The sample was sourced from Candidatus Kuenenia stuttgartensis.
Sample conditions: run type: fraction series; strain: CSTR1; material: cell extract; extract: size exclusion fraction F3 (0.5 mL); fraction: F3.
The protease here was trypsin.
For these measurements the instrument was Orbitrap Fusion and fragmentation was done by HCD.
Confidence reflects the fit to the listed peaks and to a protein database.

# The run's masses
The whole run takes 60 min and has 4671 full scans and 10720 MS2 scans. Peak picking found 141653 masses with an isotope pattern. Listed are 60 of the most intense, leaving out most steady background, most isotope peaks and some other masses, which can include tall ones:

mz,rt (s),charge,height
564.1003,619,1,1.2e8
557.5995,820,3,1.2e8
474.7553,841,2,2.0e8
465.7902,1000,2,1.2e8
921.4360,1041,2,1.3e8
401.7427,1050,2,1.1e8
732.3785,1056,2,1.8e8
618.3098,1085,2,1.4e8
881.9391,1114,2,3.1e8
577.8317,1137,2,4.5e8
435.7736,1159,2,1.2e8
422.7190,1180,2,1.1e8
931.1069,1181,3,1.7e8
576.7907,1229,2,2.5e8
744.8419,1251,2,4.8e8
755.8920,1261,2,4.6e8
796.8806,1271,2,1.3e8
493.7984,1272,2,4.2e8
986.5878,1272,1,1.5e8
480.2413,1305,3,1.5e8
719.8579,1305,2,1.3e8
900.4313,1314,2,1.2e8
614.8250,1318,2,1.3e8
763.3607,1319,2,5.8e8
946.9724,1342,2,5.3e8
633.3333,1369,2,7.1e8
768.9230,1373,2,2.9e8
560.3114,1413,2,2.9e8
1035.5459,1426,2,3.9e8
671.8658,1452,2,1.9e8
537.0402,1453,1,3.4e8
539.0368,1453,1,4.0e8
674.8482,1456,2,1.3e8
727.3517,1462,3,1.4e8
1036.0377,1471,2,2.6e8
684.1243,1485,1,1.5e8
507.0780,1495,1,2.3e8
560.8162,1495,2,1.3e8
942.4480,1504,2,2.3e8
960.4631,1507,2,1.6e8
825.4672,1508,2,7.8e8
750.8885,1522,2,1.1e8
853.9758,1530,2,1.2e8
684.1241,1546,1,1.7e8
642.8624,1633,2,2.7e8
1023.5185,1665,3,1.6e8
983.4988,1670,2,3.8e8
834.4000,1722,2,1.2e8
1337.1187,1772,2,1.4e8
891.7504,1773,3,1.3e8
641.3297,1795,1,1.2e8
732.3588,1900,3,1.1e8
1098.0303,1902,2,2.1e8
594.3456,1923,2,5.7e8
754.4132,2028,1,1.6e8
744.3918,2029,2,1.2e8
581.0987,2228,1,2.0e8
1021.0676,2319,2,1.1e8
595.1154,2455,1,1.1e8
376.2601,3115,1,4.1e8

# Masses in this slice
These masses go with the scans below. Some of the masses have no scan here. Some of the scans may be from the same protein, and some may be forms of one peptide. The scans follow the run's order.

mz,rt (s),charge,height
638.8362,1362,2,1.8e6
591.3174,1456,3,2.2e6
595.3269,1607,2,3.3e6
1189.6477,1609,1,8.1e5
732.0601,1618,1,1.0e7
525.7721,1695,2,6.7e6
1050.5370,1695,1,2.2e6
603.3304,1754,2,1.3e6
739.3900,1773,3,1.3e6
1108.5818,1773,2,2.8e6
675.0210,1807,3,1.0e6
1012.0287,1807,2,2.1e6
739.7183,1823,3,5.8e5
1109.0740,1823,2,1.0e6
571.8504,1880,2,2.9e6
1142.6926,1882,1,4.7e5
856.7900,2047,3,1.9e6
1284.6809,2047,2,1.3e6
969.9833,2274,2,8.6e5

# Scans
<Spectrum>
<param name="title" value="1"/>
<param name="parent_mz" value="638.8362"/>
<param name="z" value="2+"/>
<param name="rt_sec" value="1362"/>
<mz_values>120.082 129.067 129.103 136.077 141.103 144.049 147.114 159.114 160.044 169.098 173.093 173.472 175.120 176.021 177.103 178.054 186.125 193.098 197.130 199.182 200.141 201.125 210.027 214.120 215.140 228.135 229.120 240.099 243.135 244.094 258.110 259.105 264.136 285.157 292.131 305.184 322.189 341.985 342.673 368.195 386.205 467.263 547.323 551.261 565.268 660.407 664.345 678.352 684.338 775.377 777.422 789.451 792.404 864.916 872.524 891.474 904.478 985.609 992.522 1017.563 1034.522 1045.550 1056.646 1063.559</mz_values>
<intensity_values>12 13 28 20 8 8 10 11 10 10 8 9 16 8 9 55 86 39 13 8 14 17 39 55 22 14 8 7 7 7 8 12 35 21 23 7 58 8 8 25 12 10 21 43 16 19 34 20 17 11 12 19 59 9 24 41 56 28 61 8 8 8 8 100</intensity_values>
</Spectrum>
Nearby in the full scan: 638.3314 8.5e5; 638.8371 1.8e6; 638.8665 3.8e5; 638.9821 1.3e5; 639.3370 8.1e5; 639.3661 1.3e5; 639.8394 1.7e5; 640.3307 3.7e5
Assignments: 1063.559 [y10], 186.125 [a2], 992.522 [y9], 792.404 [y7], 322.189 [y2], 214.120 [b2], 551.261 [y5], 891.474 [y8], 664.345 [y6], 368.195 [b4-18], 285.157 [b3], 201.125 [TV internal], 175.120 [y1], 200.141 [VQ-28 internal], 228.135 [VQ internal], 120.082 [imm(F)], 386.205 [b4], 775.377 [y7-17], 467.263 [b5-18], 173.093 [AT internal], 1045.550 [y10-18]
Proposed sequence: NVATVQIGGDFR
Posterior probability: 0.99

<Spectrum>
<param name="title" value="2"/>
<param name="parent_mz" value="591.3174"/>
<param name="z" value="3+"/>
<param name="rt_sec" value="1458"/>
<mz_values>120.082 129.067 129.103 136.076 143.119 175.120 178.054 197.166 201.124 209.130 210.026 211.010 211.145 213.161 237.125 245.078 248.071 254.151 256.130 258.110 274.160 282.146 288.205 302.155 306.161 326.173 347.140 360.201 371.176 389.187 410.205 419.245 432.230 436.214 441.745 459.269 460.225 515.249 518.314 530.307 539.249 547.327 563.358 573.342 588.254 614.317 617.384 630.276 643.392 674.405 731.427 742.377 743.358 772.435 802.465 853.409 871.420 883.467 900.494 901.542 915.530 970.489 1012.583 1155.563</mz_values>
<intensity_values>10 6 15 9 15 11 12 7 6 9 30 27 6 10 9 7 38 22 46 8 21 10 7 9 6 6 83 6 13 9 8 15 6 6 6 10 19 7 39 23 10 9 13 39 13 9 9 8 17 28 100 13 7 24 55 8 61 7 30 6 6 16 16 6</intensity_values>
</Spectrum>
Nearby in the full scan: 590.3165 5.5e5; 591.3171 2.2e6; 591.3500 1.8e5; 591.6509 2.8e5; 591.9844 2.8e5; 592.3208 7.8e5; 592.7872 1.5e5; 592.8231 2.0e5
Assignments: 731.427 [y7], 871.420 [b9], 802.465 [y8], 518.314 [y4], 674.405 [y6], 970.489 [b10], 419.245 [y3], 742.377 [b8], 175.120 [y1], 617.384 [y5], 614.317 [b6], 853.409 [b9-18], 258.110 [EGA internal], 306.161 [y2], 436.214 [b9^2], 1155.563 [b13], 129.067 [b2], 901.542 [y9]
Proposed sequence: GALDKEGAEVAGGVVIMR
Posterior probability: 0.99

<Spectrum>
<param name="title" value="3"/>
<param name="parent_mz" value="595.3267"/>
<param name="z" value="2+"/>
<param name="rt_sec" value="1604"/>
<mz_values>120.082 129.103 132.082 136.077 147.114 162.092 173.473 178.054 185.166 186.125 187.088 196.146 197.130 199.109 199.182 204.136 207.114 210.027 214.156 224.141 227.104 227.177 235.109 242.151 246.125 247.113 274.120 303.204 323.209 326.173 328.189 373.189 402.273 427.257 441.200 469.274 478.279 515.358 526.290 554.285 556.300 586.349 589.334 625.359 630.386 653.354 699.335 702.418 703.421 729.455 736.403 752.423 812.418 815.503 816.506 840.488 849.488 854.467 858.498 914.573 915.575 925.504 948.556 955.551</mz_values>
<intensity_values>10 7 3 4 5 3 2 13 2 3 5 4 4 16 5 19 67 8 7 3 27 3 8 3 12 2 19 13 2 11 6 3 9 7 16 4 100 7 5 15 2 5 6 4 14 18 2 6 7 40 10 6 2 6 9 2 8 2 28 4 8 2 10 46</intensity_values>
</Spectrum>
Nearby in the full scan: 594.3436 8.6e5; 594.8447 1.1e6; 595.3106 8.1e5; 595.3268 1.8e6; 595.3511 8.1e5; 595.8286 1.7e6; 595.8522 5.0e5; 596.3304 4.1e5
Assignments: 478.279 [y9^2], 207.114 [a2], 955.551 [y9], 729.455 [y7], 858.498 [y8], 227.104 [PE internal], 204.136 [y2], 653.354 [PEVDIV internal], 199.109 [PE-28 internal], 441.200 [PEVD internal], 554.285 [PEVDI internal], 630.386 [y6], 303.204 [y3], 326.173 [PEV internal], 120.082 [imm(F)], 402.273 [y4], 235.109 [b2], 515.358 [y5], 129.103 [y1-18], 427.257 [VDIV internal], 328.189 [VDI internal], 147.114 [y1], 469.274 [y9-18^2], 186.125 [y2-18], 840.488 [y8-18]
Proposed sequence: SFPEVDIVVGK
Posterior probability: 0.99
Likely also present: QIVLFANSLGK (2+), giving 242.151 [b2], 589.334 [y6], 736.403 [y7], 849.488 [y8], 948.556 [y9]

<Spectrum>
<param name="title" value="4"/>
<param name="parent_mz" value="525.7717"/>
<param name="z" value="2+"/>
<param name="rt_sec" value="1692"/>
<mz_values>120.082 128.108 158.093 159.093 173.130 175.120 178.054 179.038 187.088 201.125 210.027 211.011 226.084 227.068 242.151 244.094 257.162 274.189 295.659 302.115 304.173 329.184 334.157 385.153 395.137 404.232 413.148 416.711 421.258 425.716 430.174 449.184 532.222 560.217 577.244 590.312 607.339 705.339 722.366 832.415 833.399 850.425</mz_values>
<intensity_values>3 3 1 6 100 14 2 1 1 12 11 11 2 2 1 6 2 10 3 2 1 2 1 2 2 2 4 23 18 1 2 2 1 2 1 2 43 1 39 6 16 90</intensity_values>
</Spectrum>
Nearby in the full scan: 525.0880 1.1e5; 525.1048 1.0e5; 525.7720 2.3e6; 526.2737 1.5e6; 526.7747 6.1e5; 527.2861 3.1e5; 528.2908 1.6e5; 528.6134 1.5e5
Assignments: 173.130 [a2], 850.425 [y6], 607.339 [y4], 722.366 [y5], 416.711 [y6-18^2], 421.258 [y3], 833.399 [y6-17], 175.120 [y1], 201.125 [b2], 274.189 [y2], 832.415 [y6-18], 244.094 [QD internal], 159.093 [imm(W)], 120.082 [imm(F)], 295.659 [y4-17^2], 430.174 [QDW internal], 257.162 [y2-17], 404.232 [y3-17], 302.115 [DW internal], 590.312 [y4-17], 449.184 [DWF internal], 329.184 [b3], 242.151 [IQ internal], 577.244 [QDWF internal], 425.716 [y6^2], 705.339 [y5-17], 334.157 [WF internal], 304.173 [y4^2], 158.093 [y1-17]
Proposed sequence: SIQDWFVR
Posterior probability: 0.99

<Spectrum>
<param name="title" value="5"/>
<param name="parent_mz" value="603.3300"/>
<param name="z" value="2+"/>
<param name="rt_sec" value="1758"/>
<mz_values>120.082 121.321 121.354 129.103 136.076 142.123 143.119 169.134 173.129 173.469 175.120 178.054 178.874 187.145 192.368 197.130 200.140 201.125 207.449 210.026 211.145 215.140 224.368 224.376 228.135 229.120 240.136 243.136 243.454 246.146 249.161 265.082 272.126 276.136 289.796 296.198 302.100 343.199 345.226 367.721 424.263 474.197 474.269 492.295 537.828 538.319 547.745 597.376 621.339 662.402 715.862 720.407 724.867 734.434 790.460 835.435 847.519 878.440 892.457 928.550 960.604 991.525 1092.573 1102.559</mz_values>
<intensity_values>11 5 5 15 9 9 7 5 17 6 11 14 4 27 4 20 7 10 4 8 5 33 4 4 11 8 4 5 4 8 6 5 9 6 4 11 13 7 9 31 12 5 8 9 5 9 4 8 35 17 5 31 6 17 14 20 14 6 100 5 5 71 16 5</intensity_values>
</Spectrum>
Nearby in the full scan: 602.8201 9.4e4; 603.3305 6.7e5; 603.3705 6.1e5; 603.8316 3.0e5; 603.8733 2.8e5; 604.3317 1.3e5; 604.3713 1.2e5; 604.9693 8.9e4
Assignments: 892.457 [y8], 991.525 [y9], 621.339 [y5], 215.140 [b2], 720.407 [y6], 187.145 [a2], 835.435 [y7], 197.130 [b2-18], 173.129 [TV-28 internal], 1092.573 [y10], 175.120 [y1], 296.198 [b3-18], 120.082 [imm(F)], 201.125 [TV internal], 272.126 [VGD internal], 345.226 [y3], 474.269 [y4]
Proposed sequence: LTVGDVFEAVR
Posterior probability: 0.99

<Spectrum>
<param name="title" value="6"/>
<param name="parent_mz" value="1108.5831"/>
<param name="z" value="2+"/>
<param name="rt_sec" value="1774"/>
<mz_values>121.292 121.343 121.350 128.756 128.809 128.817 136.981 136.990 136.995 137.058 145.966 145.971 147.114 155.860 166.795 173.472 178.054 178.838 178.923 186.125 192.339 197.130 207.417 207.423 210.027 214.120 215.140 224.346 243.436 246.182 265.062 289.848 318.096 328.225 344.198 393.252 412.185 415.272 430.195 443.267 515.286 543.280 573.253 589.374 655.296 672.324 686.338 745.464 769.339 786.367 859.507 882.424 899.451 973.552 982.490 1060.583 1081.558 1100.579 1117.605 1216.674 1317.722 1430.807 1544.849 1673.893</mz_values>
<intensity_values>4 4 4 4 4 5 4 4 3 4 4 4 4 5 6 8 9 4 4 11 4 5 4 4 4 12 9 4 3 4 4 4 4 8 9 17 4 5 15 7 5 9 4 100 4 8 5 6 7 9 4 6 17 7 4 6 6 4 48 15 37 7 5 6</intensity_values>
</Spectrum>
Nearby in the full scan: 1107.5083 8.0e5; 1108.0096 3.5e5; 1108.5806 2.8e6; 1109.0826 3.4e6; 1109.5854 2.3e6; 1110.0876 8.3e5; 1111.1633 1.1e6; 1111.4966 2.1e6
Assignments: 589.374 [y5], 1117.605 [y11], 1317.722 [y13], 899.451 [b8], 393.252 [y3], 430.195 [b4], 1216.674 [y12], 214.120 [b2], 186.125 [a2], 543.280 [b5], 786.367 [b7], 344.198 [PVF internal], 215.140 [IT internal], 672.324 [b6], 769.339 [b7-17], 973.552 [y9], 443.267 [VPVF internal], 1430.807 [y14], 882.424 [b8-17], 1060.583 [y10], 1081.558 [b10-18], 745.464 [y7], 1673.893 [y16], 515.286 [a5], 1544.849 [y15], 197.130 [VP internal], 859.507 [y8], 412.185 [b4-18], 246.182 [y2], 982.490 [b9-18], 655.296 [b6-17], 1100.579 [y11-17], 147.114 [y1]
Proposed sequence: NVTDIENITVGSNNGVPVFVK
Posterior probability: 0.99

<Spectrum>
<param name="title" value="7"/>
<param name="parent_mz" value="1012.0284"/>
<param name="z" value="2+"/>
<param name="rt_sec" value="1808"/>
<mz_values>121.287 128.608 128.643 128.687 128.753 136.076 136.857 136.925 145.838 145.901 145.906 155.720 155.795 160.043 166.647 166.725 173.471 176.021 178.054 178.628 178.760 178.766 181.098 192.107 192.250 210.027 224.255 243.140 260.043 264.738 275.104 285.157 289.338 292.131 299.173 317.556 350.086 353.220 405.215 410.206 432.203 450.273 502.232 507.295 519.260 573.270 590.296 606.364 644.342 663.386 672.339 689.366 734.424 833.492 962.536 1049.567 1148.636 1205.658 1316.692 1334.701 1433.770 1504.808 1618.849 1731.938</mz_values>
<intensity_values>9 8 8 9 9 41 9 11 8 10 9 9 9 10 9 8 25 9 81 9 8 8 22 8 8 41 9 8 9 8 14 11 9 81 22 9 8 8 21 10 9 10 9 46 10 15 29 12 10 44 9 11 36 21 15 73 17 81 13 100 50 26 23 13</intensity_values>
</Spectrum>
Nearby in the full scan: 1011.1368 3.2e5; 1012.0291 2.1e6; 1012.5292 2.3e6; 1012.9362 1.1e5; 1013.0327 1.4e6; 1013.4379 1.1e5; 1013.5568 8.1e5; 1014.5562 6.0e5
Assignments: 1334.701 [y14], 292.131 [b2], 1205.658 [y13], 1049.567 [y11], 1433.770 [y15], 507.295 [y5], 663.386 [y7], 136.076 [imm(Y)], 734.424 [y8], 590.296 [b5], 1504.808 [y16], 1618.849 [y17], 299.173 [LNA internal], 405.215 [b3], 833.492 [y9], 1148.636 [y12], 962.536 [y10], 573.270 [b5-17], 275.104 [b2-17], 1316.692 [y14-18], 1731.938 [y18], 606.364 [y6], 689.366 [b6], 285.157 [NAV internal], 450.273 [y4], 519.260 [b4], 502.232 [b4-17], 672.339 [b6-17]
Proposed sequence: YQLNAVEGVSEVAGVGGFVK
Posterior probability: 0.99

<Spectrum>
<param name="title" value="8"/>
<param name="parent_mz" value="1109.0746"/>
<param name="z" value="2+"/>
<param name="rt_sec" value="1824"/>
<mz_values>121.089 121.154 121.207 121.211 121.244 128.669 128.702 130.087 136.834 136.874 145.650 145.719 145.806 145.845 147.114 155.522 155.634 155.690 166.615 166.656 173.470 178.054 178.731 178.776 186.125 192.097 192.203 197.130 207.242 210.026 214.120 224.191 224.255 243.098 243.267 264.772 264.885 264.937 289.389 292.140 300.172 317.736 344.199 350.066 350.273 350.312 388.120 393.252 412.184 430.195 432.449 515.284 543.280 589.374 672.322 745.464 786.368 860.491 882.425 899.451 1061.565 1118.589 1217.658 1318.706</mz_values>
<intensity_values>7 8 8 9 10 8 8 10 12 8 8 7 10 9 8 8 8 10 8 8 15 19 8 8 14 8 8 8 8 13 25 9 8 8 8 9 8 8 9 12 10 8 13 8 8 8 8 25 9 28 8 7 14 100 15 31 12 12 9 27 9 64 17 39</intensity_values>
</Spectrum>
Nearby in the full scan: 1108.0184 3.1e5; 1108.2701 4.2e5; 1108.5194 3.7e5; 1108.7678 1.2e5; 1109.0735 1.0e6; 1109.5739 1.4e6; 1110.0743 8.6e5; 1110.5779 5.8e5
Compared with scan 6, this peptide measures about 0.98 Da heavier. Shared peaks include that scan's b5, b6, b7, b8, y1, y3, y5 and y7. Moved by the same mass: that scan's y8 to 860.491, y10 to 1061.565, y11 to 1118.589, y12 to 1217.658, y13 to 1318.706.
Assignments: 589.374 [y5], 1118.589 [y11], 1318.706 [y13], 745.464 [y7], 430.195 [b4], 899.451 [b8], 393.252 [y3], 214.120 [b2], 1217.658 [y12], 672.322 [b6], 186.125 [a2], 543.280 [b5], 344.199 [PVF internal], 786.368 [b7], 860.491 [y8], 130.087 [y1-17], 1061.565 [y10], 882.425 [b8-17], 412.184 [b4-18], 197.130 [VP internal], 147.114 [y1], 515.284 [a5]
Proposed sequence: NVTDIENITVGSNN(+0.98)GVPVFVK
Posterior probability: 0.98

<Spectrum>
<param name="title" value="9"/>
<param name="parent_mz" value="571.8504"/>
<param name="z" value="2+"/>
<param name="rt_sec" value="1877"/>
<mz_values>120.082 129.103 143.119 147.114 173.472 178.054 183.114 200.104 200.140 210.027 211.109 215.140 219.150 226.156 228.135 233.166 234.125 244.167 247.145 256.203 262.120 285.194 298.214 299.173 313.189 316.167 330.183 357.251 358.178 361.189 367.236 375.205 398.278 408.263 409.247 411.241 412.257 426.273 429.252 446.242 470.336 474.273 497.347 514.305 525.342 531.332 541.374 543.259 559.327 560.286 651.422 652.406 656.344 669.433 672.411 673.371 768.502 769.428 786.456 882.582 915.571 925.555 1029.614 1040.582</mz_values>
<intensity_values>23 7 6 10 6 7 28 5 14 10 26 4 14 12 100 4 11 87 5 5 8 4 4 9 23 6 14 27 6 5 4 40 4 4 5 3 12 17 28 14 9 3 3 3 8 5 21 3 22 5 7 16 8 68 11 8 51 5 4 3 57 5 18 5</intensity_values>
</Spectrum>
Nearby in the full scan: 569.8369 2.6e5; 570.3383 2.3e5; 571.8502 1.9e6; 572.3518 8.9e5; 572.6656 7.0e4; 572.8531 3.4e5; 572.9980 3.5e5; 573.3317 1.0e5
Assignments: 228.135 [b2], 244.167 [y2], 669.433 [y6], 915.571 [y8], 768.502 [y7], 375.205 [b3], 357.251 [y3], 211.109 [b2-17], 313.189 [QAL internal], 120.082 [imm(F)], 541.374 [y5], 1029.614 [y9], 426.273 [QALL internal], 652.406 [y6-17], 200.140 [a2], 219.150 [FV-28 internal], 446.242 [FVQA internal], 226.156 [y2-18], 412.257 [VQAL internal], 234.125 [NF-28 internal], 147.114 [y1], 470.336 [y4], 299.173 [VQA internal], 673.371 [b6], 656.344 [b6-17], 262.120 [NF internal], 129.103 [y1-18], 358.178 [b3-17], 200.104 [QA internal], 247.145 [FV internal], 361.189 [NFV internal], 769.428 [b7-17], 786.456 [b7], 298.214 [ALL internal], 474.273 [b4]
Proposed sequence: LNFVQALLPK
Posterior probability: 0.99

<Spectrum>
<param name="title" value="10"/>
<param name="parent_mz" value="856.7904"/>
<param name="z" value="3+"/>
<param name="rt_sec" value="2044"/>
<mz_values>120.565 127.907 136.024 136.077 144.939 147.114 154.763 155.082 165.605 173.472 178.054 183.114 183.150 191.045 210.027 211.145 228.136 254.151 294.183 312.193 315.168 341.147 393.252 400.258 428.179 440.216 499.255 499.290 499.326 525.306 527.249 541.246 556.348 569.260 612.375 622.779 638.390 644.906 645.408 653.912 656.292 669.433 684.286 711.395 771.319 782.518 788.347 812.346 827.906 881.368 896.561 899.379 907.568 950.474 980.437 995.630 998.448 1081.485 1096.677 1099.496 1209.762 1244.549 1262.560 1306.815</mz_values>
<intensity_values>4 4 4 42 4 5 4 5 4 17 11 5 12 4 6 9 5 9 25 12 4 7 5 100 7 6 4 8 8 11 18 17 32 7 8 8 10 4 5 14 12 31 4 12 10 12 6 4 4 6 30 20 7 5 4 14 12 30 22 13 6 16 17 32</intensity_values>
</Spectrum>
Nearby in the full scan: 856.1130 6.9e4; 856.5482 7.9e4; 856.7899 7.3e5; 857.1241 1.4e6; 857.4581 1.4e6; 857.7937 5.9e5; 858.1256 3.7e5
Assignments: 400.258 [y4], 136.077 [imm(Y)], 556.348 [y6], 1306.815 [y13], 669.433 [y7], 896.561 [y9], 1081.485 [b10-18], 294.183 [PLT-18 internal], 1096.677 [y11], 899.379 [b8], 527.249 [b5], 1262.560 [b11], 1244.549 [b11-18], 995.630 [y10], 653.912 [y13^2], 1099.496 [b10], 183.150 [PL-28 internal], 656.292 [b6], 312.193 [PLT internal], 998.448 [b9], 782.518 [y8], 525.306 [PLTVN internal], 638.390 [PLTVNL internal], 771.319 [b7], 211.145 [PL internal], 254.151 [GVP internal], 499.326 [y5], 428.179 [b4], 569.260 [PQDVE internal], 341.147 [PQD internal], 1209.762 [y12], 881.368 [b8-18], 440.216 [PQDV internal], 645.408 [y13-18^2+i], 147.114 [y1], 228.136 [QV internal], 155.082 [PG internal], 980.437 [b9-18], 644.906 [y13-18^2], 499.255 [a5], 684.286 [PQDVED internal], 315.168 [TVN internal]
Proposed sequence: SPQDVEDQVTYPLTVNLLGVPGVK
Posterior probability: 0.98

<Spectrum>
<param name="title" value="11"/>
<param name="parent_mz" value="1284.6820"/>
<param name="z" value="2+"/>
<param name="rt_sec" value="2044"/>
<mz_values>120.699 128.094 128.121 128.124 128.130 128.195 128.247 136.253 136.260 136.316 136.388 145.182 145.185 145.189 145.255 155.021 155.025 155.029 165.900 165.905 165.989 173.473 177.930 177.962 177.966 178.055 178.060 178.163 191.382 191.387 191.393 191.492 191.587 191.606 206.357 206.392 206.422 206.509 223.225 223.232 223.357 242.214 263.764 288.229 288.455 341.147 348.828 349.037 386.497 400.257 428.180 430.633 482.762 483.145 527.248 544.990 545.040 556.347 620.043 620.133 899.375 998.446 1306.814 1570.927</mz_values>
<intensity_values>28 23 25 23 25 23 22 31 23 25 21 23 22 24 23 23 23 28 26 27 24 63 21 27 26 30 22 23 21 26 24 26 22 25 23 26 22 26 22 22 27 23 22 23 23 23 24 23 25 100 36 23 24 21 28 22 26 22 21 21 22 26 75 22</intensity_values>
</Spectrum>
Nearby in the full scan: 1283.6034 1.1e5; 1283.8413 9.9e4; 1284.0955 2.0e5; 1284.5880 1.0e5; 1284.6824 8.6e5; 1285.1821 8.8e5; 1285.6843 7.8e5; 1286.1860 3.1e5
The same neutral mass as scan 10, at another charge and at about the same time. Shared peaks include scan 10's b4, b5, b8, b9, y4, y6 and y13.
Assignments: 400.257 [y4], 1306.814 [y13], 428.180 [b4], 527.248 [b5], 998.446 [b9], 1570.927 [y15], 556.347 [y6], 899.375 [b8]
Proposed sequence: SPQDVEDQVTYPLTVNLLGVPGVK
Posterior probability: 0.90

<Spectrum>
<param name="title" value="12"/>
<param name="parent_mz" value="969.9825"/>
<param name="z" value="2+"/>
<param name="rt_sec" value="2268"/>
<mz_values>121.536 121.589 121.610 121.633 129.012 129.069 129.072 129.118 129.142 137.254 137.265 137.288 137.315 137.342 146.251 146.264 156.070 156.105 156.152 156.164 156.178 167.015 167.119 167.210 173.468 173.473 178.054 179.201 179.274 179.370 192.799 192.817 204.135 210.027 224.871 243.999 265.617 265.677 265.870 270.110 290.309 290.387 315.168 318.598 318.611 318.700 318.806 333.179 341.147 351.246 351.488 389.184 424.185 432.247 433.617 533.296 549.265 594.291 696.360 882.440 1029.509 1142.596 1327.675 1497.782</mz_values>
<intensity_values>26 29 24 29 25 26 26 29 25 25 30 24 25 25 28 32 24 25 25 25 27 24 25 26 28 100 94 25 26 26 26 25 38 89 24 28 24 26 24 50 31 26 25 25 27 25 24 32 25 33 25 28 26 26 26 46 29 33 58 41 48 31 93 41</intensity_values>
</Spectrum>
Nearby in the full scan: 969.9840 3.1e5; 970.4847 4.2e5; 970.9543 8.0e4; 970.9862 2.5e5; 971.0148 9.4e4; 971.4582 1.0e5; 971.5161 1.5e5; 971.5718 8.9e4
Assignments: 1327.675 [y11], 696.360 [y6], 270.110 [b3], 1029.509 [y8], 533.296 [y5], 1497.782 [y13], 882.440 [y7], 204.135 [y2], 594.291 [b7-18], 333.179 [y3], 1142.596 [y9], 424.185 [b5-18], 432.247 [y4], 315.168 [y3-18], 341.147 [b4]
Proposed sequence: GPDATGLGQIFWYTVEGK
Posterior probability: 0.99

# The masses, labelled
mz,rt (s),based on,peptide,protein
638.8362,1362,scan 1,NVATVQIGGDFR,czcA
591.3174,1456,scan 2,GALDKEGAEVAGGVVIMR,czcA
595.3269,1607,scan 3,SFPEVDIVVGK,czcA
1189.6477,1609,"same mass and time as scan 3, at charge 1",SFPEVDIVVGK,czcA
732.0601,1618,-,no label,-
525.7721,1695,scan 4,SIQDWFVR,czcA
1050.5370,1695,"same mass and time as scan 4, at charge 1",SIQDWFVR,czcA
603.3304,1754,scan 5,LTVGDVFEAVR,czcA
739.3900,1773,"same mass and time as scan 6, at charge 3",NVTDIENITVGSNNGVPVFVK,czcA
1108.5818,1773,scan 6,NVTDIENITVGSNNGVPVFVK,czcA
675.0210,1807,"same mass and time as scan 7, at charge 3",YQLNAVEGVSEVAGVGGFVK,czcA
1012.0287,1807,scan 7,YQLNAVEGVSEVAGVGGFVK,czcA
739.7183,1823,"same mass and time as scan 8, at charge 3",NVTDIENITVGSNN(+0.98)GVPVFVK,czcA
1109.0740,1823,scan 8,NVTDIENITVGSNN(+0.98)GVPVFVK,czcA
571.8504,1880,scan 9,LNFVQALLPK,czcA
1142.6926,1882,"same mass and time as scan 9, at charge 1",LNFVQALLPK,czcA
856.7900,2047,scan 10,SPQDVEDQVTYPLTVNLLGVPGVK,czcA
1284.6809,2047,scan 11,SPQDVEDQVTYPLTVNLLGVPGVK,czcA
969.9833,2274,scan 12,GPDATGLGQIFWYTVEGK,czcA

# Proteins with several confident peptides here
- Scans 1, 2, 3, 4, 5, 6, 7, 8, 9, 10, 11 and 12: 10 peptides of Cobalt-zinc-cadmium resistance protein CzcA (czcA, Q1Q4X2, Kuenenia stuttgartiensis). These scans cover residues 57-80, 114-123, 130-147, 156-183, 199-209, 237-269, 271-288 and 586-596 of its 1069 residues.